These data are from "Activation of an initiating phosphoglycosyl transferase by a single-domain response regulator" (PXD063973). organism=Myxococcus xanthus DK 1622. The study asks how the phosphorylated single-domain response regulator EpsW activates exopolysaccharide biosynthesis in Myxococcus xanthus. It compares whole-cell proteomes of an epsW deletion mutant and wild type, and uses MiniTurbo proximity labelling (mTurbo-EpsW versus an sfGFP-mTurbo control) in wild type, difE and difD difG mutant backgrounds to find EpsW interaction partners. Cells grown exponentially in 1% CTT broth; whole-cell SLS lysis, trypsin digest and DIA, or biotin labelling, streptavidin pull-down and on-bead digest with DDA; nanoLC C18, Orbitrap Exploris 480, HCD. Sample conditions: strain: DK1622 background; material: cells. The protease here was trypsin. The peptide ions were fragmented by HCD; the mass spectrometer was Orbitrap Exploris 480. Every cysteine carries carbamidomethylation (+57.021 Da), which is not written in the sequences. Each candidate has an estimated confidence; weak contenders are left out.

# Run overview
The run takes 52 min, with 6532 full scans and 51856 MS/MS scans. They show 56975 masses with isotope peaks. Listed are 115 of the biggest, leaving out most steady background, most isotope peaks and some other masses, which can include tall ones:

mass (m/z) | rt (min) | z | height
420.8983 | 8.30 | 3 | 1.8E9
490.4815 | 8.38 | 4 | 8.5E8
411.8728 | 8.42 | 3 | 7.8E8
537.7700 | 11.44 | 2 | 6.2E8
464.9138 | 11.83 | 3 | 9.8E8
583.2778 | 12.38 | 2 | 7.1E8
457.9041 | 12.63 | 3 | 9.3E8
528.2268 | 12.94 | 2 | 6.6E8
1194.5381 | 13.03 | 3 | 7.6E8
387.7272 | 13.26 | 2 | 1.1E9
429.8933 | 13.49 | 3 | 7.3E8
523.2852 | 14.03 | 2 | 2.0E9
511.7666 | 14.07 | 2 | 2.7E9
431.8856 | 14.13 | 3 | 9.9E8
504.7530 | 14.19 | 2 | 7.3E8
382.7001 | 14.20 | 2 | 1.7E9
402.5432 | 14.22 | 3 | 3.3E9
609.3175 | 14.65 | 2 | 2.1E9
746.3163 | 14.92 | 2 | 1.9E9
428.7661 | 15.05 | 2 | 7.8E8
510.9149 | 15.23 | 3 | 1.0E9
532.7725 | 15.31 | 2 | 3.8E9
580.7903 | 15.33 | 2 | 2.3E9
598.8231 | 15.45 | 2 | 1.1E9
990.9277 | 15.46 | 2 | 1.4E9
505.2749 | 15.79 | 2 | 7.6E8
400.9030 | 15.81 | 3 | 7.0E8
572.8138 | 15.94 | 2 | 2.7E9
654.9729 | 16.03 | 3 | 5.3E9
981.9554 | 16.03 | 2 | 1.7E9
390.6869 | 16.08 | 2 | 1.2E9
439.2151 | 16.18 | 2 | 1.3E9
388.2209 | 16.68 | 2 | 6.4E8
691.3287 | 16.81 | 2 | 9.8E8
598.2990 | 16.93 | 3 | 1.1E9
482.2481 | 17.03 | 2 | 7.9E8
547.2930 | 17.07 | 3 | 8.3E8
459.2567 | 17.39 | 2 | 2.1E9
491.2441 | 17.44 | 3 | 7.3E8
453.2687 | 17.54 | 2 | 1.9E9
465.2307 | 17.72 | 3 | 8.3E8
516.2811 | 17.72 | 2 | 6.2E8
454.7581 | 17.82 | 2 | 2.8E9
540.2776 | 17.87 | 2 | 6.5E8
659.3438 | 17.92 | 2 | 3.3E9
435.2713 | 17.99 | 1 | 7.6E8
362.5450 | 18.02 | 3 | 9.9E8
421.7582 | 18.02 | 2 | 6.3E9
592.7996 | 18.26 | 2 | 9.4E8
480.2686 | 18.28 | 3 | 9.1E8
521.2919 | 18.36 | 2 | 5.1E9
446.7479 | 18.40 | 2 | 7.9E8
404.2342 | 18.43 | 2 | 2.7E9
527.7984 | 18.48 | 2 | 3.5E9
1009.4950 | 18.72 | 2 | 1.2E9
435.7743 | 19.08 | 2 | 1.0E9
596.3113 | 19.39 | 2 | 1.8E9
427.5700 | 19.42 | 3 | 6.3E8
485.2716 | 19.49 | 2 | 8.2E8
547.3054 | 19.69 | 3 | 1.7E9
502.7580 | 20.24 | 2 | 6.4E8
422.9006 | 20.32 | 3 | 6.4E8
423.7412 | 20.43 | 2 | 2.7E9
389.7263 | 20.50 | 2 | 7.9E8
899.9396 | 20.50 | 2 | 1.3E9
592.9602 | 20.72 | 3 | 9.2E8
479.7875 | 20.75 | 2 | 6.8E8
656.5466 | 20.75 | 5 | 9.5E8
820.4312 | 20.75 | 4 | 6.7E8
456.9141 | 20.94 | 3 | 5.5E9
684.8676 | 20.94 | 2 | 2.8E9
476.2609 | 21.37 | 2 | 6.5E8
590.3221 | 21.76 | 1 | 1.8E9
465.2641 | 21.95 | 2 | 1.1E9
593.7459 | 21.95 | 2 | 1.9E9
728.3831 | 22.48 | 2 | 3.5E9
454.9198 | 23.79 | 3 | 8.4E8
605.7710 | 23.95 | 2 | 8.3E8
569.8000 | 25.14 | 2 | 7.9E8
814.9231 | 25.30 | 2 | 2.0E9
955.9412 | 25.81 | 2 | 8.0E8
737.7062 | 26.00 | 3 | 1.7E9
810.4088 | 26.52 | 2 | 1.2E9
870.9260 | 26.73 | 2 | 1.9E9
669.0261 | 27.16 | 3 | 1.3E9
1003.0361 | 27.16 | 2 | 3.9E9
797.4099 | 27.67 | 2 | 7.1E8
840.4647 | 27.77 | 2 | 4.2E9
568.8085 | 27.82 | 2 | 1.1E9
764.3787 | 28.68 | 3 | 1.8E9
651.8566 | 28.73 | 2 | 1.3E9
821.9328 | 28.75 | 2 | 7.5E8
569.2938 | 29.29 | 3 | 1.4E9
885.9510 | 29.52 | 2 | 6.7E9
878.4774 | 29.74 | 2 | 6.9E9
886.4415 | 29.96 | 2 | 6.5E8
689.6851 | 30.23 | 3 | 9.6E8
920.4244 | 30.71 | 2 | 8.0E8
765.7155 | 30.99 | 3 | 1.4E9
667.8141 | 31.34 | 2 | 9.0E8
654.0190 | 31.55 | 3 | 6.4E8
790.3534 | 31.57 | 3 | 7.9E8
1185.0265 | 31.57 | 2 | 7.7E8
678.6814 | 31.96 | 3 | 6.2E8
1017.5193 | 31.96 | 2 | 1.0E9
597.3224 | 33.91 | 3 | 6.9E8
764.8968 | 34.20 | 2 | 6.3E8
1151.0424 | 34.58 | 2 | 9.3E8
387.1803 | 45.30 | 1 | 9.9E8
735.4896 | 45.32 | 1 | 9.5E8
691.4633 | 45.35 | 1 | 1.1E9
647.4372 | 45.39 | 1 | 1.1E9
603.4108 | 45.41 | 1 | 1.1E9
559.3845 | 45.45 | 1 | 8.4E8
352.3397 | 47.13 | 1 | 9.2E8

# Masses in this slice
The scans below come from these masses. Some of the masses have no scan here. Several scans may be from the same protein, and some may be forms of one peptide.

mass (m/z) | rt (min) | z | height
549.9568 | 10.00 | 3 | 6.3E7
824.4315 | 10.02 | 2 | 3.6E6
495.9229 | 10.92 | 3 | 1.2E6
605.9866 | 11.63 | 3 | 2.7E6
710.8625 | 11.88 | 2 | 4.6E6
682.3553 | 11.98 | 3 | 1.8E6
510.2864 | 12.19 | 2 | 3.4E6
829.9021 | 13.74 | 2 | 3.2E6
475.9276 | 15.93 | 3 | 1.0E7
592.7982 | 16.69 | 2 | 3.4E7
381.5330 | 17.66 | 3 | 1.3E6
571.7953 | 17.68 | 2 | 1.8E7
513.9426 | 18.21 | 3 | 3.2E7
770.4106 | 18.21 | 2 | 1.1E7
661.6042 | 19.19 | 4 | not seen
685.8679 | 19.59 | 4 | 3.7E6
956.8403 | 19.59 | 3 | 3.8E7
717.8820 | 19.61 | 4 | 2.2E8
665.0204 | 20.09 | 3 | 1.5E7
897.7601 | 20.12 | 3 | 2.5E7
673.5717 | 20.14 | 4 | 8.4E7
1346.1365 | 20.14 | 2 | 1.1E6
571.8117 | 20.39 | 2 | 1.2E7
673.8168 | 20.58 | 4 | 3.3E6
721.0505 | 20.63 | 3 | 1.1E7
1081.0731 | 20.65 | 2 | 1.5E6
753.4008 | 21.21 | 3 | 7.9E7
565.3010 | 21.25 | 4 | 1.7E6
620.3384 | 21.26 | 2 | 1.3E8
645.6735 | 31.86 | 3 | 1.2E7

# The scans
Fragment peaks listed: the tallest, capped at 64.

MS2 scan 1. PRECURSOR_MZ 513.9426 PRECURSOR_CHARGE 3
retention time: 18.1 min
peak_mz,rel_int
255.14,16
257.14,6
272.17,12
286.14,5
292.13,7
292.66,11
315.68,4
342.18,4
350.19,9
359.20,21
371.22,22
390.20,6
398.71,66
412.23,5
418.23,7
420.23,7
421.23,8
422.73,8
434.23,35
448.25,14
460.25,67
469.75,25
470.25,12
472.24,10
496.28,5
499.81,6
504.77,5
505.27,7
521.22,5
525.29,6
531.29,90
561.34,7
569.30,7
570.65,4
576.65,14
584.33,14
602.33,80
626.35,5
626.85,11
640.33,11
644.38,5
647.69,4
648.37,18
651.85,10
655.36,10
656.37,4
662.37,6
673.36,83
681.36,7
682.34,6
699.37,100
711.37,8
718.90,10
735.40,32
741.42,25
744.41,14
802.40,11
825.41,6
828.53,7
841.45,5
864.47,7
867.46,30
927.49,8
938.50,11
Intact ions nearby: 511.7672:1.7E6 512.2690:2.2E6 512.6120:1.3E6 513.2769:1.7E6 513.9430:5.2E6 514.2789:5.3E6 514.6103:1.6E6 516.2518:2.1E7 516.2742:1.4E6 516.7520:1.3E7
Proposed sequence: NLKDLDPAAAATSPR
Certainty: near certain, 99%
Explained peaks:
mz,ion
255.14,y_2-NH3
257.14,y_5-H2O++
272.17,y_2
286.14,int(TSP)
292.66,y_6-H2O++
342.18,y_3-NH3
350.19,b_6++
359.20,y_3
390.20,b_7-NH3++
398.71,b_7++
412.23,y_9-H2O++
421.23,y_9++
434.23,b_8++
460.25,y_4
469.75,b_9++
505.27,b_10++
531.29,y_5
602.33,y_6
655.36,y_7-H2O
673.36,y_7
681.36,b_6-H2O
682.34,b_6-NH3
699.37,b_6
744.41,y_8
841.45,y_9
867.46,b_8
938.50,b_9

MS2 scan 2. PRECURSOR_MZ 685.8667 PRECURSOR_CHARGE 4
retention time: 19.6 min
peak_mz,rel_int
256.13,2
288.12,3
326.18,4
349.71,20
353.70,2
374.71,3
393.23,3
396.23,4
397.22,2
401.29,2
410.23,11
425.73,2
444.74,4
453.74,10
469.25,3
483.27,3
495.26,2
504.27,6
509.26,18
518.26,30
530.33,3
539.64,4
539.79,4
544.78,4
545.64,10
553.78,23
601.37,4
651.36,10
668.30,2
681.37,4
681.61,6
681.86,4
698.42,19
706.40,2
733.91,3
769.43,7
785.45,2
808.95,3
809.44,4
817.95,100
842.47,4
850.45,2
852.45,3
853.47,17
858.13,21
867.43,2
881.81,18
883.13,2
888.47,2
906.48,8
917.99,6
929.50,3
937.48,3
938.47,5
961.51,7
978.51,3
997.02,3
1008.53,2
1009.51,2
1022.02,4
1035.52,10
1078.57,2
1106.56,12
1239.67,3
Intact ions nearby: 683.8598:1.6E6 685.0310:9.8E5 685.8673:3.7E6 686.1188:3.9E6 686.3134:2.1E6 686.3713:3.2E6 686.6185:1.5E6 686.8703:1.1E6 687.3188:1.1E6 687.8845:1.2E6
Proposed sequence: PASARPAPASEAPAARPAAASGSPAELLR
Certainty: near certain, 99%
Explained peaks:
mz,ion
256.13,b_3
288.12,int(ASE)
326.18,b_7++
349.71,y_6++
374.71,b_8++
393.23,y_7++
401.29,y_3
410.23,b_9++
444.74,b_10-H2O++
453.74,b_10++
483.27,b_5
509.26,b_11-H2O++
518.26,b_11++
530.33,y_4
544.78,b_12-H2O++
545.64,y_17+++
553.78,b_12++
601.37,y_5
651.36,b_7
681.37,precursor-H2O++++
681.61,precursor-NH3++++
681.86,precursor-NH3++++ isotope
698.42,y_6
733.91,y_15++
769.43,y_16++
785.45,y_7
808.95,y_17-H2O++
809.44,y_17-NH3++
817.95,y_17++
842.47,y_8
853.47,y_18++
858.13,y_27+++
881.81,y_28+++
888.47,b_10-H2O
906.48,b_10
917.99,y_19++
929.50,y_9
961.51,y_20++
978.51,b_22++
997.02,y_21++
1022.02,b_23++
1035.52,b_11
1078.57,a_12
1106.56,b_12
1239.67,y_13

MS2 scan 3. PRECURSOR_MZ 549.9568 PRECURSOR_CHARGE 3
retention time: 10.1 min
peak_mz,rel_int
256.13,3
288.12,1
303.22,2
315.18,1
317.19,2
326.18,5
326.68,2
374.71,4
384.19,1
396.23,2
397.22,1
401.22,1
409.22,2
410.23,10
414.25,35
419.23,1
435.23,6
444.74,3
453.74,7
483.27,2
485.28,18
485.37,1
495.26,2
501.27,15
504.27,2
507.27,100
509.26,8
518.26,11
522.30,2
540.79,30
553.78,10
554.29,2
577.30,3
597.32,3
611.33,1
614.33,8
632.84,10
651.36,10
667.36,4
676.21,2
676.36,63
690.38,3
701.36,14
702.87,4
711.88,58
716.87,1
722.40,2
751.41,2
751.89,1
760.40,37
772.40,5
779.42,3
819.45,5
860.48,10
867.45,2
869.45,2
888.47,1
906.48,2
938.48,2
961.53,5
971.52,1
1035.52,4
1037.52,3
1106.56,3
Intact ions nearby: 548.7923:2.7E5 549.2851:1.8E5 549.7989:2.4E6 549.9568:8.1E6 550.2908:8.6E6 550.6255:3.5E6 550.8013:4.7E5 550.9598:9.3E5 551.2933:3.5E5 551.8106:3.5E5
Proposed sequence: GAPASARPAPASEAPAAR
Certainty: near certain, 99%
Explained peaks:
mz,ion
256.13,int(PAS)
288.12,int(ASE)
315.18,int(SAR)
317.19,y_3
384.19,b_5
396.23,y_4-H2O
397.22,y_4-NH3
414.25,y_4
435.23,y_9++
483.27,int(PASAR)
485.28,y_5
507.27,y_16+++
509.26,b_12-NH3++
597.32,y_12++
611.33,b_7
614.33,y_6
632.84,y_13++
667.36,y_14-H2O++
676.36,y_14++
701.36,y_7
702.87,y_15-H2O++
711.88,y_15++
751.89,y_16-NH3++
760.40,y_16++
772.40,y_8
779.42,b_9
869.45,y_9

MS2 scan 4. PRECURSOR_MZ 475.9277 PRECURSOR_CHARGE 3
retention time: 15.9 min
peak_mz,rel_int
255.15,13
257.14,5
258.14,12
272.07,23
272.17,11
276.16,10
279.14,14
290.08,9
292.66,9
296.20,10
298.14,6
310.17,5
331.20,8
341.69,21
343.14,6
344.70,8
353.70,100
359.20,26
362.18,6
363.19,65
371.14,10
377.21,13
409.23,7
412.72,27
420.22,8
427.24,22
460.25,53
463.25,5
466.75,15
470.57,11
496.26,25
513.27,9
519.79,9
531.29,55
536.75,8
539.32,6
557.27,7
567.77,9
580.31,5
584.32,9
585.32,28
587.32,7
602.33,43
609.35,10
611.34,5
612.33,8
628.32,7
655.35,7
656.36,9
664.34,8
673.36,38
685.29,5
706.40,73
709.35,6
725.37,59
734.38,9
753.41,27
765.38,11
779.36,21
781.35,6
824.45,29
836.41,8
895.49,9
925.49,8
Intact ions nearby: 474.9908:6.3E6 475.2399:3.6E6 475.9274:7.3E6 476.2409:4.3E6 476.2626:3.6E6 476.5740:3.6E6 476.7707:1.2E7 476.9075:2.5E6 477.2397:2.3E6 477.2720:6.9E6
Relative to scan 1, this peptide measures about 114.04 Da lighter. The peaks in common include that scan's y_2, y_3, y_4, y_5, y_6 and y_7. Shifted by that mass, divided by the ion's charge: scan 1's b_6 to 585.32 (b_5 here), b_7++ to 341.69 (b_6++ here), b_8 to 753.41 (b_7 here), b_8++ to 377.21 (b_7++ here), b_9 to 824.45 (b_8 here).
Proposed sequence: LKDLDPAAAATSPR
Certainty: near certain, 99%
Explained peaks:
mz,ion
255.15,y_2-NH3
257.14,y_5-H2O++
272.17,y_2
292.66,y_6-H2O++
341.69,b_6++
359.20,y_3
377.21,b_7++
412.72,b_8++
460.25,y_4
513.27,y_5-H2O
531.29,y_5
584.32,y_6-H2O
585.32,b_5
602.33,y_6
655.35,y_7-H2O
673.36,y_7
753.41,b_7
824.45,b_8
895.49,b_9

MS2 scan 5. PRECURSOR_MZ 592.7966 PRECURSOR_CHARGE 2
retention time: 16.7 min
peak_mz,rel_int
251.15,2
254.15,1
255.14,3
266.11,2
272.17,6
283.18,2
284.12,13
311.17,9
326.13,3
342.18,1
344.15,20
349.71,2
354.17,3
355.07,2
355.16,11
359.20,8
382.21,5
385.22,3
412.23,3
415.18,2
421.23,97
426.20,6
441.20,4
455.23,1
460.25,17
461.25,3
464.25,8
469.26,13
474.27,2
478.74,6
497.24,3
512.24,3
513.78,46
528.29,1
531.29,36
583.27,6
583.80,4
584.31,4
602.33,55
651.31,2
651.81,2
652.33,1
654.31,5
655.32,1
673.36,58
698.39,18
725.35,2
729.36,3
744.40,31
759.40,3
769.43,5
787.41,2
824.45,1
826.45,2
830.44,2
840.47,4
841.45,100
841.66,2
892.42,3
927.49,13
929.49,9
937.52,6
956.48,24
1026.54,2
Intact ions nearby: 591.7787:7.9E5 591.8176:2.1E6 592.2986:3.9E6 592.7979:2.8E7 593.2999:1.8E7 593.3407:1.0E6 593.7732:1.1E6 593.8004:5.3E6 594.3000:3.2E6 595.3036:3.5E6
Compared with scan 4, this peptide measures about 241.18 Da lighter. The peaks in common include that scan's y_2, y_3, y_4, y_5, y_6 and y_7. Moved by the same mass: scan 4's b_5 to 344.15 (b_3 here), b_7 to 512.24 (b_5 here), b_8 to 583.27 (b_6 here), b_9 to 654.31 (b_7 here).
Proposed sequence: DLDPAAAATSPR
Certainty: near certain, 99%
Explained peaks:
mz,ion
255.14,y_2-NH3
272.17,y_2
284.12,int(DPA)
311.17,int(PAAA)
326.13,b_3-H2O
342.18,y_3-NH3
344.15,b_3
355.16,int(DPAA)
359.20,y_3
382.21,int(PAAAA)
412.23,y_9-H2O++
421.23,y_9++
441.20,b_4
460.25,y_4
478.74,y_10++
512.24,b_5
531.29,y_5
583.27,b_6
584.31,y_6-H2O
602.33,y_6
654.31,b_7
673.36,y_7
744.40,y_8
841.45,y_9
956.48,y_10

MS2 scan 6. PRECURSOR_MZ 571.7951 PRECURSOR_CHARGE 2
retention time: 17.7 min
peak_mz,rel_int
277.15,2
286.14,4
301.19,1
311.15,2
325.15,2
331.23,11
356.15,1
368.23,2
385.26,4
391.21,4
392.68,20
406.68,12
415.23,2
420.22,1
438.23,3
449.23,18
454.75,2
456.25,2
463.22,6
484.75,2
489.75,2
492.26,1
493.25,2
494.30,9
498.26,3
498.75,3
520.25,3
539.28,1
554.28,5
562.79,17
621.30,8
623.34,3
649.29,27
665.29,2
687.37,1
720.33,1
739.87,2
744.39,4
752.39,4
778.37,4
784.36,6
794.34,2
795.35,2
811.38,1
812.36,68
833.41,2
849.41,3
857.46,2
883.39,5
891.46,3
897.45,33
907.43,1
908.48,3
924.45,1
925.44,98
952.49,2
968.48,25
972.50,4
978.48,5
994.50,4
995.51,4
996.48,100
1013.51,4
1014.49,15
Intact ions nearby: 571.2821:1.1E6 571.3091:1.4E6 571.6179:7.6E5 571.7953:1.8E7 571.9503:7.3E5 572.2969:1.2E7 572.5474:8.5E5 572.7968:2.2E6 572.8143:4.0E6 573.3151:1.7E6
Proposed sequence: FSREEYLAK
Certainty: near certain, 99%
Explained peaks:
mz,ion
277.15,int(YL)
325.15,b_5++
331.23,y_3
391.21,b_3
406.68,b_6++
454.75,y_7++
463.22,b_7++
492.26,a_4
494.30,y_4
498.26,y_8++
498.75,b_8++
520.25,b_4
562.79,precursor-H2O++
621.30,a_5
623.34,y_5
649.29,b_5
752.39,y_6
784.36,a_6
794.34,b_6-H2O
812.36,b_6
891.46,y_7-NH3
897.45,a_7
907.43,b_7-H2O
908.48,y_7
925.44,b_7
968.48,a_8
978.48,b_8-H2O
995.51,y_8
996.48,b_8

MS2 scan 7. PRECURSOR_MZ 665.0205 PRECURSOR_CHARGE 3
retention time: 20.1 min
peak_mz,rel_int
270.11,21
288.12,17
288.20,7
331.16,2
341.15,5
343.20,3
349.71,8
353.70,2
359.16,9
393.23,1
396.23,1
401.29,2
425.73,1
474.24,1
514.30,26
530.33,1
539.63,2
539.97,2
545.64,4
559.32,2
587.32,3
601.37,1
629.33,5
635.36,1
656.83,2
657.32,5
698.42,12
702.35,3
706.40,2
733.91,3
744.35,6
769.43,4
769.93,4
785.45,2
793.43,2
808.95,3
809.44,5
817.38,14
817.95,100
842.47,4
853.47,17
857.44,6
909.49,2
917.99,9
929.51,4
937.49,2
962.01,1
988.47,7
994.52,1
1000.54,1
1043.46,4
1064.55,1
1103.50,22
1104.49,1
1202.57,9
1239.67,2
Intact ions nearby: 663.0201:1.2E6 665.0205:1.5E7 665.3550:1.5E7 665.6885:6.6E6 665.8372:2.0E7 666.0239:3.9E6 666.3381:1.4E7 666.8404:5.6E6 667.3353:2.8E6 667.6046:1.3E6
Against scan 2, the neutral mass is about 747.40 Da lighter. The peaks in common include that scan's y_8, y_9, y_13, y_15++, y_16++, y_17++, y_18++ and y_19++. Shifted by that mass: that scan's b_11 to 288.12 (b_3 here), b_12 to 359.16 (b_4 here).
Proposed sequence: ASEAPAARPAAASGSPAELLR
Certainty: near certain, 99%
Explained peaks:
mz,ion
270.11,b_3-H2O
288.12,b_3
288.20,y_2
331.16,a_4
341.15,b_4-H2O
349.71,y_6++
359.16,b_4
393.23,y_7++
396.23,int(PAAR)
401.29,y_3
530.33,y_4
601.37,y_5
698.42,y_6
733.91,y_15++
769.43,y_16++
769.93,y_16++ isotope
785.45,y_7
808.95,y_17-H2O++
809.44,y_17-NH3++
817.95,y_17++
842.47,y_8
853.47,y_18++
917.99,y_19++
929.51,y_9
1000.54,y_10
1064.55,b_12
1239.67,y_13

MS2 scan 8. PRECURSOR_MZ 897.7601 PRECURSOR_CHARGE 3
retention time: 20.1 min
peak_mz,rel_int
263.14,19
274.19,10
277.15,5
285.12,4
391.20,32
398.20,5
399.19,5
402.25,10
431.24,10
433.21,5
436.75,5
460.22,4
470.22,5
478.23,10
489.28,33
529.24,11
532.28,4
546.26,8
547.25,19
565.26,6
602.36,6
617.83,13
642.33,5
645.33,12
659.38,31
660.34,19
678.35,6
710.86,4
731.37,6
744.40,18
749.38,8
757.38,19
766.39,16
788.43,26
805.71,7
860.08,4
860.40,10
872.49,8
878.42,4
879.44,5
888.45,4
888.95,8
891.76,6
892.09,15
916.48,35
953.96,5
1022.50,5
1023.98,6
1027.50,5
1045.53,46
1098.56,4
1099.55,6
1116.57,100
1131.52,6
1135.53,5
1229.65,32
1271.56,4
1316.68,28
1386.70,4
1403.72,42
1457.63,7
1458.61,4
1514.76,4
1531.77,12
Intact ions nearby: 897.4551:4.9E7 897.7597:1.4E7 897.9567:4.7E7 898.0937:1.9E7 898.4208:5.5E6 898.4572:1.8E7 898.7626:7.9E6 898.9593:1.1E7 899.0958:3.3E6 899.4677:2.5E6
Proposed sequence: IYEQNHELEDADTNFKVVDAQGR
Certainty: near certain, 99%
Explained peaks:
mz,ion
277.15,b_2
431.24,y_4
436.75,y_8++
529.24,y_5-NH3
546.26,y_5
617.83,y_11++
645.33,y_6
710.86,y_13++
744.40,y_7
805.71,y_21+++
872.49,y_8
891.76,precursor-H2O+++
892.09,precursor-NH3+++
953.96,y_17++
1022.50,y_18++
1023.98,b_17++
1027.50,b_8
1116.57,y_10-NH3
1271.56,b_10
1457.63,b_12
Another precursor seems to contribute: YVQSSIAEQEGLSQVR, 2+, precursor 897.45. Ions: b_2 263.14, y_2 274.19, b_3 391.20, y_3 402.25, b_4 478.23, y_4 489.28, b_5 565.26, y_5 602.36, y_6 659.38, b_6 678.35, b_7 749.38, y_7 788.43, b_8 878.42, y_8 916.48, y_9 1045.53, b_10 1135.53, y_11 1229.65, y_12 1316.68, y_13 1403.72, y_14 1531.77

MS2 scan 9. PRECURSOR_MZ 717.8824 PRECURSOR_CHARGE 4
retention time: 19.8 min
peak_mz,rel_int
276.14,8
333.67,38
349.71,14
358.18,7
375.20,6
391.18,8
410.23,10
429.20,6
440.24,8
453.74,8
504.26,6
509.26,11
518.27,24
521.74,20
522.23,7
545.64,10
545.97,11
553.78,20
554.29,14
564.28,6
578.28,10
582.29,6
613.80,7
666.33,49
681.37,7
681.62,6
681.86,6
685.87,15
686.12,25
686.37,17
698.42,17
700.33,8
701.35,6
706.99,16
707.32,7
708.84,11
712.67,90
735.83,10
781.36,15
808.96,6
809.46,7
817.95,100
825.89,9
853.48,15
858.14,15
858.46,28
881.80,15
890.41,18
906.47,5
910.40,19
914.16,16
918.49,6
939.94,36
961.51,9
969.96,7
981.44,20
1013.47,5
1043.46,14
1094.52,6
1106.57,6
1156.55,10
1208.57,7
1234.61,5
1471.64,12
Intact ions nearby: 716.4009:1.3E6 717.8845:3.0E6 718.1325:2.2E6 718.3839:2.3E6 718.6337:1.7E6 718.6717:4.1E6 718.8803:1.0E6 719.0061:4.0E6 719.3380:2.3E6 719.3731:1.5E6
Against scan 2, the neutral mass is about 128.06 Da heavier. The two peak together, so the shorter may have broken off the longer in the ion source. The peaks in common include that scan's y_6, y_6++, y_17++, y_17+++, y_18++, y_20++, y_27+++ and y_28+++. Shifted by that mass, divided by the ion's charge: scan 2's b_11++ to 582.29 (b_13++ here), b_12 to 1234.61 (b_14 here).
Proposed sequence: GAPASARPAPASEAPAARPAAASGSPAELLR
Certainty: very likely, 90%
Explained peaks:
mz,ion
349.71,y_6++
509.26,b_12-NH3++
545.64,y_17+++
545.97,y_17+++ isotope
582.29,b_13++
666.33,b_15++
698.42,y_6
808.96,y_17-H2O++
809.46,y_17-H2O++ isotope
817.95,y_17++
853.48,y_18++
858.14,y_27+++
858.46,b_10-H2O
881.80,y_28+++
914.16,y_29+++
961.51,y_20++
1234.61,b_14
Another precursor seems to contribute: QFVESFHANIAEDPEAHGR, 3+, precursor 718.67. Ions: b_2 276.14, b_3 375.20, y_4 440.24, y_7 781.36, y_8 910.40, y_9 981.44, y_10 1094.52, y_11 1208.57

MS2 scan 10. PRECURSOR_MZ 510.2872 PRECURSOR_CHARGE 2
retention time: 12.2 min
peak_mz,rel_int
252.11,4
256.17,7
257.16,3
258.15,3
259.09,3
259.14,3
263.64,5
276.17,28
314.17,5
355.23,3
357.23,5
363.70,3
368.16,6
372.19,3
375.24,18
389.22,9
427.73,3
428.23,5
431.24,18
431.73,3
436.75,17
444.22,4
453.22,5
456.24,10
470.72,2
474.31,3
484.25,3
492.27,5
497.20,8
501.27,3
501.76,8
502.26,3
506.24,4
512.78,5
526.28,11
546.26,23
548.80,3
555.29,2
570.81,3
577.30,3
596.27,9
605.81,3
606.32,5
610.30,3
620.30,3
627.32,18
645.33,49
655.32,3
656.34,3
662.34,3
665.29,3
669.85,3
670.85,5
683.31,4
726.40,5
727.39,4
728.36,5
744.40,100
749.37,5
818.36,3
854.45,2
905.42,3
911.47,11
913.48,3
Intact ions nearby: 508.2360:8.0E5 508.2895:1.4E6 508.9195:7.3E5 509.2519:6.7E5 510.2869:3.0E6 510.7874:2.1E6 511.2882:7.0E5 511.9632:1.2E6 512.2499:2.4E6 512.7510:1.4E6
Against scan 8, the neutral mass is about 1671.70 Da lighter. Shared peaks include that scan's y_4, y_5, y_6, y_7 and y_8++.
Proposed sequence: FKVVDAQGR
Certainty: near certain, 99%
Explained peaks:
mz,ion
259.14,b_2-NH3
276.17,b_2
314.17,y_6-H2O++
357.23,b_3-H2O
363.70,y_7-H2O++
375.24,b_3
431.24,y_4
436.75,y_8++
474.31,b_4
546.26,y_5
627.32,y_6-H2O
645.33,y_6
726.40,y_7-H2O
744.40,y_7

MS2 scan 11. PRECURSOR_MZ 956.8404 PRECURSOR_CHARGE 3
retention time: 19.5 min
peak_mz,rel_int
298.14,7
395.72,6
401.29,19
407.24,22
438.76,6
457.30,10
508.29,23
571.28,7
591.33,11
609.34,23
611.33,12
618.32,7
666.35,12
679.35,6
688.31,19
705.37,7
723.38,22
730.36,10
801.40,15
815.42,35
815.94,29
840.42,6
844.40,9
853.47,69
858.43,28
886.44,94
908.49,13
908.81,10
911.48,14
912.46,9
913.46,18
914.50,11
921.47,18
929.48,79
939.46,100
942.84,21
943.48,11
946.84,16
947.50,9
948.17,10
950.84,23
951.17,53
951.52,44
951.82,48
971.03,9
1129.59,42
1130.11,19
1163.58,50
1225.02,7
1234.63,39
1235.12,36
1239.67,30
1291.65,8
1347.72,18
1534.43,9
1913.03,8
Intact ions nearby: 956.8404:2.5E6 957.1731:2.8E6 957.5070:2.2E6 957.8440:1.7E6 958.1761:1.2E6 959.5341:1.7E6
Relative to scan 2, this peptide measures about 128.06 Da heavier. The two peak together, so the shorter may have broken off the longer in the ion source. Shared peaks include scan 2's y_3, y_13 and y_18++. Shifted by that mass: scan 2's b_5 to 611.33 (b_7 here), b_11 to 1163.58 (b_13 here), b_12 to 1234.63 (b_14 here).
Proposed sequence: GAPASARPAPASEAPAARPAAASGSPAELLR
Certainty: toss-up, 60%
Explained peaks:
mz,ion
401.29,y_3
611.33,b_7
815.42,b_18++
853.47,y_18++
911.48,y_9-H2O
912.46,y_9-NH3
929.48,b_11-H2O
947.50,b_11
950.84,precursor-H2O+++
951.17,precursor-NH3+++
1129.59,y_24++
1163.58,b_13
1234.63,b_14
1239.67,y_13
1347.72,b_30++

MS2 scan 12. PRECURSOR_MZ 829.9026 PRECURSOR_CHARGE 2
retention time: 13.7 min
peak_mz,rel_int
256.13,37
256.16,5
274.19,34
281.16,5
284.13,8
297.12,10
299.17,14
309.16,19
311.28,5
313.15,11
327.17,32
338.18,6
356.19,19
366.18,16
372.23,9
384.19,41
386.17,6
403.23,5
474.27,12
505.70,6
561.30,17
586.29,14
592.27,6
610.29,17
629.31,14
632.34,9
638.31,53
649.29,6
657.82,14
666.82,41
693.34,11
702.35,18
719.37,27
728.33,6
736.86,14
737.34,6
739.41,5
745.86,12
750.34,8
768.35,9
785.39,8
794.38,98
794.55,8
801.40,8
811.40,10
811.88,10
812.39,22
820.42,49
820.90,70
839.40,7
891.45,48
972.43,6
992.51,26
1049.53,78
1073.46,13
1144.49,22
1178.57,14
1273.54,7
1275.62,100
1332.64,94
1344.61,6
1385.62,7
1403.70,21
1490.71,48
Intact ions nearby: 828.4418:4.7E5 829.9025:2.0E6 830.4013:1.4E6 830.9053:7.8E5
Proposed sequence: APSAGPEGTATSASAEVR
Certainty: near certain, 99%
Explained peaks:
mz,ion
256.13,b_3
274.19,y_2
284.13,int(GPE)
299.17,a_4
309.16,b_4-H2O
313.15,int(PSAG)
327.17,b_4
356.19,a_5
366.18,b_5-H2O
384.19,b_5
403.23,y_3
474.27,y_4
561.30,y_5
592.27,b_7-H2O
610.29,b_7
629.31,y_13-H2O++
632.34,y_6
638.31,y_13++
649.29,b_8-H2O
657.82,y_14-H2O++
666.82,y_14++
693.34,y_15-H2O++
702.35,y_15++
719.37,y_7
736.86,y_16-H2O++
737.34,y_16-NH3++
745.86,y_16++
750.34,b_9-H2O
768.35,b_9
785.39,y_17-H2O++
794.38,y_17++
820.42,y_8
820.90,precursor-H2O++
839.40,b_10
891.45,y_9
992.51,y_10
1049.53,y_11
1178.57,y_12
1275.62,y_13
1332.64,y_14
1385.62,b_16
1403.70,y_15
1490.71,y_16

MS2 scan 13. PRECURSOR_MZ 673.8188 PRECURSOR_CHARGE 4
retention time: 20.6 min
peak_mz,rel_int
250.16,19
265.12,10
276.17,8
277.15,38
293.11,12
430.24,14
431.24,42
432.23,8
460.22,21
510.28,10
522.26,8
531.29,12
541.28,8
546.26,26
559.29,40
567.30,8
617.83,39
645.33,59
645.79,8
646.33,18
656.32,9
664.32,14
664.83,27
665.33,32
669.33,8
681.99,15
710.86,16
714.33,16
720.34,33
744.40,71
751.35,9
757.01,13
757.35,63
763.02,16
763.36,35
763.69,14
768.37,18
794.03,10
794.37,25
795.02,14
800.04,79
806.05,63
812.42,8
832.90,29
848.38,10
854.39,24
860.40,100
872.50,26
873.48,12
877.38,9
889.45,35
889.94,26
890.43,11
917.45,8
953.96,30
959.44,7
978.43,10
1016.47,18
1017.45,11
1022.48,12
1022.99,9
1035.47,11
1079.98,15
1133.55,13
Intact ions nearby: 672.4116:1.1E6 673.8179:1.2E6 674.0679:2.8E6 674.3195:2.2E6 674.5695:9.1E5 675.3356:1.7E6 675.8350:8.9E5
Compared with scan 8, this peptide measures about 0.99 Da heavier. The peaks in common include that scan's y_5, y_6, y_7, y_8, y_11++, y_13++, y_17++ and y_18++. Shifted by that mass, divided by the ion's charge: scan 8's y_21+++ to 806.05.
Proposed sequence: IYEQN[Deamidated]HELEDADTNFKVVDAQGR
Certainty: likely, 75%
Next best: IYEQ[Deamidated]NHELEDADTNFKVVDAQGR (long shot, 10%); IYEQNHELEDADTNFKVVDAQGR at M+1 (long shot, 10%)
Explained peaks for the first candidate:
mz,ion
265.12,y_5-NH3++
276.17,int(FK)
277.15,b_2
293.11,int(YE)
431.24,y_4
510.28,y_9++
546.26,y_5
567.30,y_10++
617.83,y_11++
645.33,y_6
681.99,y_18+++
710.86,y_13++
720.34,y_19+++
744.40,y_7
763.02,y_20+++
768.37,y_14++
806.05,y_21+++
832.90,y_15++
860.40,y_22+++
872.50,y_8
889.45,y_16++
953.96,y_17++
1022.48,y_18++

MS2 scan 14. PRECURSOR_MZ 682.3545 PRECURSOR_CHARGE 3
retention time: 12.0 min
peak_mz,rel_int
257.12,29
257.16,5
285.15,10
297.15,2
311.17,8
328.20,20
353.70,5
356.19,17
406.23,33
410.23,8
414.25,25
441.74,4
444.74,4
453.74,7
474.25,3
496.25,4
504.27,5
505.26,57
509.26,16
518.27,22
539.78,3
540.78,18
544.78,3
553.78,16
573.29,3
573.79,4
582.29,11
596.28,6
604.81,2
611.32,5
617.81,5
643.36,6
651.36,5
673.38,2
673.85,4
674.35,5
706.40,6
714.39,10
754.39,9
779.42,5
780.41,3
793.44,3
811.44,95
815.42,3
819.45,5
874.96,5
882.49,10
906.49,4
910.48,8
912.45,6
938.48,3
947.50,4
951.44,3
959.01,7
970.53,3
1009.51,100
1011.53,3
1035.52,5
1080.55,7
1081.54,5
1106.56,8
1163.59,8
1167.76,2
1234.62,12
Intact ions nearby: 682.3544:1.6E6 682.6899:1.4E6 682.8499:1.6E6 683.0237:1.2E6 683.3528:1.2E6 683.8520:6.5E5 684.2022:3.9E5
Relative to scan 3, the neutral mass is about 397.19 Da heavier. Recurring here: scan 3's b_7 and b_9. Moved by the same mass, divided by the ion's charge: that scan's y_3 to 714.39 (y_8 here), y_4 to 811.44 (y_9 here), y_5 to 882.49 (y_10 here), y_6 to 1011.53 (y_11 here), y_14++ to 874.96 (y_19++ here).
Proposed sequence: GAPASARPAPASEAPAARPAAAS
Certainty: near certain, 99%
Explained peaks:
mz,ion
297.15,b_4
311.17,int(APAA)
406.23,y_9++
441.74,y_10++
474.25,b_11++
509.26,b_12-NH3++
540.78,y_12-H2O++
573.29,b_13-H2O++
573.79,b_13-NH3++
582.29,b_13++
611.32,b_7
617.81,b_14++
643.36,y_7
714.39,y_8
779.42,b_9
793.44,y_9-H2O
811.44,y_9
815.42,b_18++
874.96,y_19++
882.49,y_10
910.48,y_20++
947.50,b_11
959.01,y_21++
1011.53,y_11
1080.55,y_12-H2O
1081.54,y_12-NH3
1163.59,b_13
1234.62,b_14

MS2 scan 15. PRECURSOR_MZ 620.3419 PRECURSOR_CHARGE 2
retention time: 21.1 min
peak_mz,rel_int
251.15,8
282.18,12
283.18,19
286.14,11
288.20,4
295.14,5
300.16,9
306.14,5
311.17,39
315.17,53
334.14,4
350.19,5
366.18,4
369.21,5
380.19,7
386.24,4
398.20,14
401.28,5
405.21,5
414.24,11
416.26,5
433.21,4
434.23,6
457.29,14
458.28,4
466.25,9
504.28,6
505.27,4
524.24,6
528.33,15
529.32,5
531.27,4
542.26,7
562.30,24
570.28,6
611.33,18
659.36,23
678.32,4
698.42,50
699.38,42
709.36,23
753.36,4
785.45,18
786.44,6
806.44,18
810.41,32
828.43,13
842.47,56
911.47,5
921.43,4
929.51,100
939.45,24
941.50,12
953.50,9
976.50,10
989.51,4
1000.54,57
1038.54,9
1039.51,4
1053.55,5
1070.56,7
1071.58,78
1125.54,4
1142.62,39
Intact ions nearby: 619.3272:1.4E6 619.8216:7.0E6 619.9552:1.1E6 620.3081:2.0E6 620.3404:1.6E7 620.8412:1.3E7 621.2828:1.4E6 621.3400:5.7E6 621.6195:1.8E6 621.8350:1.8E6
Compared with scan 7, the neutral mass is about 753.37 Da lighter. Shared peaks include scan 7's y_3, y_6, y_7, y_8, y_9 and y_10.
Proposed sequence: PAAASGSPAELLR
Certainty: very likely, 90%
Explained peaks:
mz,ion
283.18,a_4
311.17,b_4
380.19,b_5-H2O
398.20,b_5
401.28,y_3
542.26,b_7
611.33,precursor-H2O++
698.42,y_6
785.45,y_7
842.47,y_8
929.51,y_9
1000.54,y_10
1071.58,y_11
1142.62,y_12

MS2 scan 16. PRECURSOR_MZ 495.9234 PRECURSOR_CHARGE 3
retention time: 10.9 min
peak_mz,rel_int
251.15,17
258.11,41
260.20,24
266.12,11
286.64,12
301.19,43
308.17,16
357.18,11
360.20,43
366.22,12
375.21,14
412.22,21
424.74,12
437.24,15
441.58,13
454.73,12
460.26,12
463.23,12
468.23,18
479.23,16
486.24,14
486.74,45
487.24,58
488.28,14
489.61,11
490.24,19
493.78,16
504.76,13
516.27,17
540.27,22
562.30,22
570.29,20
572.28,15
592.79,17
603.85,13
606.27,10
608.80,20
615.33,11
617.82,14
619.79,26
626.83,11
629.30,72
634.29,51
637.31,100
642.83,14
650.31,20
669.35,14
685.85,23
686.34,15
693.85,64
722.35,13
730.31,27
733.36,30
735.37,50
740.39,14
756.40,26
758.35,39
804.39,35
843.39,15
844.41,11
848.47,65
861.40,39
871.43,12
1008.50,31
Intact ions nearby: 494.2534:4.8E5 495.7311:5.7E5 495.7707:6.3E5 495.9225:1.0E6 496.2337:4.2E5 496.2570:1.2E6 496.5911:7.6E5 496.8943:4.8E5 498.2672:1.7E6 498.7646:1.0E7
Proposed sequence: VLGHAHLEGPDGQR
Certainty: near certain, 99%
Explained peaks:
mz,ion
266.12,int(GHA)
286.64,y_5++
308.17,b_6++
360.20,y_3
490.24,precursor-NH3+++
504.76,y_9++
540.27,y_10++
572.28,y_5
608.80,y_11++
615.33,b_6
629.30,y_6
637.31,y_12++
693.85,y_13++
758.35,y_7
871.43,y_8
1008.50,y_9
Another precursor seems to contribute: DAAVM[Oxidation]DAPGK, 2+, precursor 495.73. Ions: b_3 258.11, y_3 301.19, b_4 357.18, y_6 634.29, y_7 733.36, y_8 804.39

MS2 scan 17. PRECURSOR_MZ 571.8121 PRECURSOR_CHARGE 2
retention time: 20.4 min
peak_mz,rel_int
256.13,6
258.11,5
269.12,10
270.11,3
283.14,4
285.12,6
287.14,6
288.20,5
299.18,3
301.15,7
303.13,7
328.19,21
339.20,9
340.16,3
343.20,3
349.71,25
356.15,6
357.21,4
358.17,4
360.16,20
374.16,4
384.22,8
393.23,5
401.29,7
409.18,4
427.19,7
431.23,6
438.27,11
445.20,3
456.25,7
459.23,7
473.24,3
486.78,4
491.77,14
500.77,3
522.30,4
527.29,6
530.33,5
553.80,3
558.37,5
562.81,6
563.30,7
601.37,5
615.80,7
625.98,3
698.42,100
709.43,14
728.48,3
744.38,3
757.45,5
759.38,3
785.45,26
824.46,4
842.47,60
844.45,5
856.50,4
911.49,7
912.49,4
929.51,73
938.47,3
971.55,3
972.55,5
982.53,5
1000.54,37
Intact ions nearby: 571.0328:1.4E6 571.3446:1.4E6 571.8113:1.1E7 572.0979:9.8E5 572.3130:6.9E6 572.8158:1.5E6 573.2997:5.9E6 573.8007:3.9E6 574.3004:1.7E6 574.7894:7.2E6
Relative to scan 15, this peptide measures about 97.06 Da lighter. Recurring here: scan 15's y_3, y_6, y_7, y_8, y_9 and y_10. Moved by the same mass: that scan's b_5 to 301.15 (b_4 here), b_7 to 445.20 (b_6 here).
Proposed sequence: AAASGSPAELLR
Certainty: near certain, 99%
Explained peaks:
mz,ion
256.13,int(SPA)
283.14,b_4-H2O
287.14,int(AASG)
288.20,y_2
301.15,b_4
303.13,int(ASGS)
340.16,b_5-H2O
349.71,y_6++
358.17,b_5
384.22,y_7-H2O++
393.23,y_7++
401.29,y_3
427.19,b_6-H2O
445.20,b_6
456.25,y_9-H2O++
491.77,y_10-H2O++
500.77,y_10++
527.29,y_11-H2O++
530.33,y_4
562.81,precursor-H2O++
563.30,precursor-NH3++
601.37,y_5
698.42,y_6
785.45,y_7
824.46,y_8-H2O
842.47,y_8
911.49,y_9-H2O
912.49,y_9-NH3
929.51,y_9
982.53,y_10-H2O
1000.54,y_10

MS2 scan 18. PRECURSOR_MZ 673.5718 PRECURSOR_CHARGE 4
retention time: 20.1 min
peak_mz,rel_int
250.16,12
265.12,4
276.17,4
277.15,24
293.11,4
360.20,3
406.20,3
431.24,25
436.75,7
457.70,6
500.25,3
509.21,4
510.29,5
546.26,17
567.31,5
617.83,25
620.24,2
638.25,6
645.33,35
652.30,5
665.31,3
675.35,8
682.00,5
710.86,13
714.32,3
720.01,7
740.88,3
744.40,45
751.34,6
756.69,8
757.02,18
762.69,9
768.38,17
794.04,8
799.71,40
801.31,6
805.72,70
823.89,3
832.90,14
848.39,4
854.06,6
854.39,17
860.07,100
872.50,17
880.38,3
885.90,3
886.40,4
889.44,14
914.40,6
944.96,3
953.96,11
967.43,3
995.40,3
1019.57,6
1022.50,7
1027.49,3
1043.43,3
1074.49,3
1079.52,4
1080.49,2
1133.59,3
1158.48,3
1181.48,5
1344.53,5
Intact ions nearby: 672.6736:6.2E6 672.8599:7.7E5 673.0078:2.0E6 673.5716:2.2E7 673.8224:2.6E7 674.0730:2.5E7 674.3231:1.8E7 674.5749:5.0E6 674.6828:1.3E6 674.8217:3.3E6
Same neutral mass as scan 8, in a different charge state and at about the same time. Shared peaks include that scan's y_7, y_8, y_8++, y_11++, y_13++, y_17++, y_18++ and y_21+++.
Proposed sequence: IYEQNHELEDADTNFKVVDAQGR
Certainty: near certain, 99%
Explained peaks:
mz,ion
265.12,int(YE-CO)
276.17,int(FK)
277.15,b_2
293.11,int(YE)
360.20,y_3
406.20,b_3
431.24,y_4
436.75,y_8++
457.70,b_7++
509.21,int(EQNH)
510.29,y_9++
546.26,y_5
567.31,y_10++
617.83,y_11++
645.33,y_6
675.35,y_12++
682.00,y_18+++
710.86,y_13++
720.01,y_19+++
744.40,y_7
762.69,y_20+++
768.38,y_14++
805.72,y_21+++
823.89,y_15-H2O++
832.90,y_15++
860.07,y_22+++
872.50,y_8
889.44,y_16++
914.40,b_7
944.96,y_17-H2O++
953.96,y_17++
1019.57,y_9
1022.50,y_18++
1027.49,b_8
1079.52,y_19++

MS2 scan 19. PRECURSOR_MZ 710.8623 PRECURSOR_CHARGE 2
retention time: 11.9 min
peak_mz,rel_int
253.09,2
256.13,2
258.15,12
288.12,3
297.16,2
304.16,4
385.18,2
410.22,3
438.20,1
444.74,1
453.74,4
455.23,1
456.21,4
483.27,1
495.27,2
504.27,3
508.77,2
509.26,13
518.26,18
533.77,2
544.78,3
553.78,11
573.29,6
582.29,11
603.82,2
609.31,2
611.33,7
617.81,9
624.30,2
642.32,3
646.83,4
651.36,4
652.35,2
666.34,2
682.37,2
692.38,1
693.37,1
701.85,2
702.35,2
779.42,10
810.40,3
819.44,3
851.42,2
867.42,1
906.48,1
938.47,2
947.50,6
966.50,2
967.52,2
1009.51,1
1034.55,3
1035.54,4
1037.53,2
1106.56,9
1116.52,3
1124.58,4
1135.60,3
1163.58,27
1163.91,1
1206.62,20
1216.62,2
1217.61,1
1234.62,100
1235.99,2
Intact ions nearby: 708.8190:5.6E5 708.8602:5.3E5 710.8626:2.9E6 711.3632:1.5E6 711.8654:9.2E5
Compared with scan 3, this peptide measures about 227.14 Da lighter. The peaks in common include scan 3's b_7 and b_9. Shifted by that mass, divided by the ion's charge: scan 3's y_5 to 258.15 (y_3 here), y_9 to 642.32 (y_7 here), y_16++ to 646.83 (y_14++ here).
Proposed sequence: GAPASARPAPASEAPA
Certainty: near certain, 99%
Explained peaks:
mz,ion
256.13,int(PAS)
258.15,y_3
288.12,int(ASE)
297.16,b_4
455.23,b_6
456.21,y_5-H2O
483.27,int(PASAR)
508.77,b_12-H2O++
509.26,b_12-NH3++
553.78,y_12-H2O++
573.29,b_13-H2O++
582.29,b_13++
611.33,b_7
617.81,b_14++
624.30,y_7-H2O
642.32,y_7
646.83,y_14++
666.34,b_15++
701.85,precursor-H2O++
702.35,precursor-NH3++
779.42,b_9
810.40,y_9
947.50,b_11
966.50,y_10
1034.55,b_12
1037.53,y_11
1106.56,y_12-H2O
1124.58,y_12
1163.58,b_13
1206.62,a_14
1234.62,b_14

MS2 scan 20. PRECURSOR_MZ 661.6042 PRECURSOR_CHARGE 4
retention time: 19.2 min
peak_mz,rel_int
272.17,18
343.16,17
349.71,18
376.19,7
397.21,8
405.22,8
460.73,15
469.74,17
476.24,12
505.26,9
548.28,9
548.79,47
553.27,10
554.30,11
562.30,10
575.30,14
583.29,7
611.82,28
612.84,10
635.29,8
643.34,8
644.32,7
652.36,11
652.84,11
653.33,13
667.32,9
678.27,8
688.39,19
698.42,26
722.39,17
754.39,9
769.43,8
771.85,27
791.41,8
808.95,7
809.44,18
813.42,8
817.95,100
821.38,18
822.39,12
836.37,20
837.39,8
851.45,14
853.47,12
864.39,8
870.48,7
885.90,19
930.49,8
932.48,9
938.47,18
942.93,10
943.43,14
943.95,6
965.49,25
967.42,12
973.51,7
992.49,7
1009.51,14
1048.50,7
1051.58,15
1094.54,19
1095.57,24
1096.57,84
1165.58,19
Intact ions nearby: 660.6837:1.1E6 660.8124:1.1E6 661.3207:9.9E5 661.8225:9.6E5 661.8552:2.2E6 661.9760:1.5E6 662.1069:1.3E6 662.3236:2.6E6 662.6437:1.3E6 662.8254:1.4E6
Compared with scan 2, this peptide measures about 97.05 Da lighter. Recurring here: that scan's y_6, y_6++, y_16++, y_17++ and y_18++. Shifted by that mass, divided by the ion's charge: that scan's b_7 to 554.30 (b_6 here), b_10 to 809.44 (b_9 here), b_10++ to 405.22 (b_9++ here), b_11 to 938.47 (b_10 here), b_11++ to 469.74 (b_10++ here).
Proposed sequence: ASARPAPASEAPAARPAAASGSPAELLR
Certainty: very likely, 90%
Explained peaks:
mz,ion
349.71,y_6++
405.22,b_9++
460.73,b_10-H2O++
469.74,b_10++
505.26,b_11++
554.30,b_6
611.82,y_13-NH3++
698.42,y_6
722.39,b_8
769.43,y_16++
791.41,b_9-H2O
808.95,y_17-H2O++
809.44,b_9
813.42,b_18-H2O++
817.95,y_17++
853.47,y_18++
938.47,b_10
973.51,b_22++
992.49,b_11-NH3
1009.51,b_11

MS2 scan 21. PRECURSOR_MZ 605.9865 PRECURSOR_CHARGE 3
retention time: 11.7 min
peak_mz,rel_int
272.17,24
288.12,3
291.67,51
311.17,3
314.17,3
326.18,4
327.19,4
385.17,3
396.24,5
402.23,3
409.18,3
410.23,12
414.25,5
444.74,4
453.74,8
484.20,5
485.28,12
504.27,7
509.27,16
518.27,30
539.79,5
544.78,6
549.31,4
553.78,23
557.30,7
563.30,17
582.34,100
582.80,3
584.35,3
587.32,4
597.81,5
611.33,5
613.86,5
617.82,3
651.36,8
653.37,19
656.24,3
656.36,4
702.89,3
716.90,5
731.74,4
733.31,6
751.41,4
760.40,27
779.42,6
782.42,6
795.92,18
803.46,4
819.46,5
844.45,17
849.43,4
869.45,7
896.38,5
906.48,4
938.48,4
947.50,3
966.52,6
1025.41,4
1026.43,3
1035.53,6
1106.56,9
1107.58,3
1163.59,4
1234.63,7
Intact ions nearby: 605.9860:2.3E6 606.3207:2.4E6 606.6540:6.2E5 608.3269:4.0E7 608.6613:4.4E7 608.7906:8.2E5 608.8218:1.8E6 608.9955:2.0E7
Against scan 3, this peptide measures about 168.09 Da heavier. Shared peaks include that scan's b_7 and b_9. Shifted by that mass: that scan's y_3 to 485.28 (y_5 here), y_4 to 582.34 (y_6 here), y_5 to 653.37 (y_7 here), y_6 to 782.42 (y_8 here), y_7 to 869.45 (y_9 here).
Proposed sequence: GAPASARPAPASEAPAARPA
Certainty: near certain, 99%
Explained peaks:
mz,ion
288.12,int(ASE)
291.67,y_6++
311.17,int(APAA)
326.18,y_3-NH3
327.19,y_7++
385.17,int(PASE)
396.24,y_4-H2O
414.25,y_4
485.28,y_5
509.27,b_12-NH3++
563.30,y_18+++
582.34,y_6
611.33,b_7
617.82,b_14++
653.37,y_7
716.90,y_15++
760.40,y_16++
779.42,b_9
782.42,y_8
795.92,y_17++
844.45,y_18++
869.45,y_9
947.50,b_11
1163.59,b_13
1234.63,b_14

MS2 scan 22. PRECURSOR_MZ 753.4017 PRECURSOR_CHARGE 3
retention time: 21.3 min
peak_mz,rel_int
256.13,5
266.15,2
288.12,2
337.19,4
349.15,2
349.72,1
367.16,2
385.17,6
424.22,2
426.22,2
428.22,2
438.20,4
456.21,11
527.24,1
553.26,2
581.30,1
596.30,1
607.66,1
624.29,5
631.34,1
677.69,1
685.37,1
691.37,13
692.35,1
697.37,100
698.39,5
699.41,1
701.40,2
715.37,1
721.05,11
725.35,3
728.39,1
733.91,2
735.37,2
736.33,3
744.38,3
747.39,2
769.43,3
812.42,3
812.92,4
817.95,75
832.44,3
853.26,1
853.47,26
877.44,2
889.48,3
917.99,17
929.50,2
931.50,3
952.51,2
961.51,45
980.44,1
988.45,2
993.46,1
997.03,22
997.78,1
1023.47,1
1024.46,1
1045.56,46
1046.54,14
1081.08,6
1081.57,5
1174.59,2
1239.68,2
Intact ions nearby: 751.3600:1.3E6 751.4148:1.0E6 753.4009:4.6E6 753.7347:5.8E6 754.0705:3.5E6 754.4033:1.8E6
Relative to scan 7, this peptide measures about 265.14 Da heavier. The peaks in common include scan 7's y_6++, y_9, y_13, y_15++, y_16++, y_17++, y_18++ and y_19++. Shifted by that mass: scan 7's b_3 to 553.26 (b_6 here), b_4 to 624.29 (b_7 here).
Proposed sequence: PAPASEAPAARPAAASGSPAELLR
Certainty: near certain, 99%
Explained peaks:
mz,ion
256.13,int(PAS)
266.15,b_3
288.12,int(ASE)
337.19,b_4
349.72,y_6++
385.17,int(PASE)
424.22,b_5
456.21,int(PASEA)
553.26,b_6
596.30,a_7
624.29,b_7
697.37,y_22+++
698.39,y_14++
721.05,y_23+++
733.91,y_15++
747.39,precursor-H2O+++
769.43,y_16++
817.95,y_17++
853.47,y_18++
917.99,y_19++
929.50,y_9
952.51,y_20-H2O++
961.51,y_20++
997.03,y_21++
1045.56,y_22++
1081.08,y_23++
1239.68,y_13

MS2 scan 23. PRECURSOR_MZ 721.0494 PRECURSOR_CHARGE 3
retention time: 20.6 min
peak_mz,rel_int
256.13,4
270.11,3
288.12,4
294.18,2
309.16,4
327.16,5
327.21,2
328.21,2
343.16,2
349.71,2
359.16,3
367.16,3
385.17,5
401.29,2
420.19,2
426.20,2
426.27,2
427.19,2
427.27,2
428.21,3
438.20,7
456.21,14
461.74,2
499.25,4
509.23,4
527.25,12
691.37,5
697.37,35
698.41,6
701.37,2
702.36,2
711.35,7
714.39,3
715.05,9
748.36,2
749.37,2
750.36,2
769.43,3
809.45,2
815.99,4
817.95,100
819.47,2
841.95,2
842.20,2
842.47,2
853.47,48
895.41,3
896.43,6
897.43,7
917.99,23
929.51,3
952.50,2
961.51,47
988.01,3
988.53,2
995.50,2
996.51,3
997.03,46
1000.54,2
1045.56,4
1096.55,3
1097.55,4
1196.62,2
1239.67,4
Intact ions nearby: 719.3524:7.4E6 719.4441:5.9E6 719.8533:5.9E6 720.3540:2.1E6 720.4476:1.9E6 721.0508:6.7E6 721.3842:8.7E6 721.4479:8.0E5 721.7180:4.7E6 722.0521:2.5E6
Compared with scan 22, this peptide measures about 97.06 Da lighter. Shared peaks include scan 22's y_16++, y_17++, y_18++, y_19++, y_20++, y_21++, y_22++ and y_22+++. Shifted by that mass: scan 22's b_5 to 327.16 (b_4 here), b_6 to 456.21 (b_5 here), b_7 to 527.25 (b_6 here).
Proposed sequence: APASEAPAARPAAASGSPAELLR
Certainty: near certain, 99%
Explained peaks:
mz,ion
256.13,int(PAS)
270.11,int(ASE-H2O)
288.12,int(ASE)
309.16,b_4-H2O
327.16,b_4
349.71,y_6++
359.16,int(ASEA)
385.17,int(PASE)
401.29,y_3
428.21,a_5
438.20,b_5-H2O
456.21,b_5
461.74,b_10++
499.25,a_6
509.23,b_6-H2O
527.25,b_6
697.37,y_22+++
715.05,precursor-H2O+++
748.36,b_9-H2O
769.43,y_16++
817.95,y_17++
842.47,y_8
853.47,y_18++
917.99,y_19++
929.51,y_9
952.50,y_20-H2O++
961.51,y_20++
988.01,y_21-H2O++
997.03,y_21++
1000.54,y_10
1045.56,y_22++
1239.67,y_13

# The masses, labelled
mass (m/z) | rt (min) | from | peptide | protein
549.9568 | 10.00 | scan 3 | GAPASARPAPASEAPAAR | General secretion pathway protein E, N-terminal domain protein (Q1D3E0)
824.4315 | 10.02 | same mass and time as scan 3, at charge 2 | GAPASARPAPASEAPAAR | General secretion pathway protein E, N-terminal domain protein (Q1D3E0)
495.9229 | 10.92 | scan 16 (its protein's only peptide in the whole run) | VLGHAHLEGPDGQR | Bacterial transcriptional activator domain-containing protein (Q1D6N2) (rests on one peptide)
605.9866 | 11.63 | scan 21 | GAPASARPAPASEAPAARPA | General secretion pathway protein E, N-terminal domain protein (Q1D3E0)
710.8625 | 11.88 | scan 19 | GAPASARPAPASEAPA | General secretion pathway protein E, N-terminal domain protein (Q1D3E0)
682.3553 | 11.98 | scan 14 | GAPASARPAPASEAPAARPAAAS | General secretion pathway protein E, N-terminal domain protein (Q1D3E0)
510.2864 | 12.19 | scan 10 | FKVVDAQGR | General secretion pathway protein E, N-terminal domain protein (Q1D3E0)
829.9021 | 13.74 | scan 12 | APSAGPEGTATSASAEVR | Serine/threonine protein kinase (Q1D8Q6)
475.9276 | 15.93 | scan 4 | LKDLDPAAAATSPR | General secretion pathway protein E, N-terminal domain protein (Q1D3E0)
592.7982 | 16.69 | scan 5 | DLDPAAAATSPR | General secretion pathway protein E, N-terminal domain protein (Q1D3E0)
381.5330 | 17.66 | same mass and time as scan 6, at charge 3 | FSREEYLAK | General secretion pathway protein E, N-terminal domain protein (Q1D3E0)
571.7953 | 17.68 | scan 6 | FSREEYLAK | General secretion pathway protein E, N-terminal domain protein (Q1D3E0)
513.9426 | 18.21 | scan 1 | NLKDLDPAAAATSPR | General secretion pathway protein E, N-terminal domain protein (Q1D3E0)
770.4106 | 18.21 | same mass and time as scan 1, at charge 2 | NLKDLDPAAAATSPR | General secretion pathway protein E, N-terminal domain protein (Q1D3E0)
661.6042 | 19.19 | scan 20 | ASARPAPASEAPAARPAAASGSPAELLR | General secretion pathway protein E, N-terminal domain protein (Q1D3E0)
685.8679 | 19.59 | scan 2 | PASARPAPASEAPAARPAAASGSPAELLR | General secretion pathway protein E, N-terminal domain protein (Q1D3E0)
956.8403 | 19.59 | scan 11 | GAPASARPAPASEAPAARPAAASGSPAELLR (uncertain) | General secretion pathway protein E, N-terminal domain protein (Q1D3E0), if the peptide is right
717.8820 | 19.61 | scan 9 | GAPASARPAPASEAPAARPAAASGSPAELLR | General secretion pathway protein E, N-terminal domain protein (Q1D3E0)
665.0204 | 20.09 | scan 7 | ASEAPAARPAAASGSPAELLR | General secretion pathway protein E, N-terminal domain protein (Q1D3E0)
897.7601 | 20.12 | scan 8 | IYEQNHELEDADTNFKVVDAQGR | General secretion pathway protein E, N-terminal domain protein (Q1D3E0)
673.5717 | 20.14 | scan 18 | IYEQNHELEDADTNFKVVDAQGR | General secretion pathway protein E, N-terminal domain protein (Q1D3E0)
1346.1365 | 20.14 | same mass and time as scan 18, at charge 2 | IYEQNHELEDADTNFKVVDAQGR | General secretion pathway protein E, N-terminal domain protein (Q1D3E0)
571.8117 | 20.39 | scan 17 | AAASGSPAELLR | General secretion pathway protein E, N-terminal domain protein (Q1D3E0)
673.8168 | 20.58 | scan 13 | IYEQN[Deamidated]HELEDADTNFKVVDAQGR (modification uncertain) | General secretion pathway protein E, N-terminal domain protein (Q1D3E0)
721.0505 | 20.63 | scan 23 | APASEAPAARPAAASGSPAELLR | General secretion pathway protein E, N-terminal domain protein (Q1D3E0)
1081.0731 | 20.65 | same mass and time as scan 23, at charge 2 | APASEAPAARPAAASGSPAELLR | General secretion pathway protein E, N-terminal domain protein (Q1D3E0)
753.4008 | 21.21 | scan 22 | PAPASEAPAARPAAASGSPAELLR | General secretion pathway protein E, N-terminal domain protein (Q1D3E0)
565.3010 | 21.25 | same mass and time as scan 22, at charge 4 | PAPASEAPAARPAAASGSPAELLR | General secretion pathway protein E, N-terminal domain protein (Q1D3E0)
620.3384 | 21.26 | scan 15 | PAAASGSPAELLR | General secretion pathway protein E, N-terminal domain protein (Q1D3E0)
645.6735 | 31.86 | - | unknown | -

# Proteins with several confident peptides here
- Scans 1, 2, 3, 4, 5, 6, 7, 8, 9, 10, 13, 14, 15, 17, 18, 19, 20, 21, 22 and 23: 18 peptides of General secretion pathway protein E, N-terminal domain protein (MXAN_4667, Q1D3E0). These scans cover residues 142-164, 169-214 and 240-248 of its 251 residues. Scan 11 may belong here too.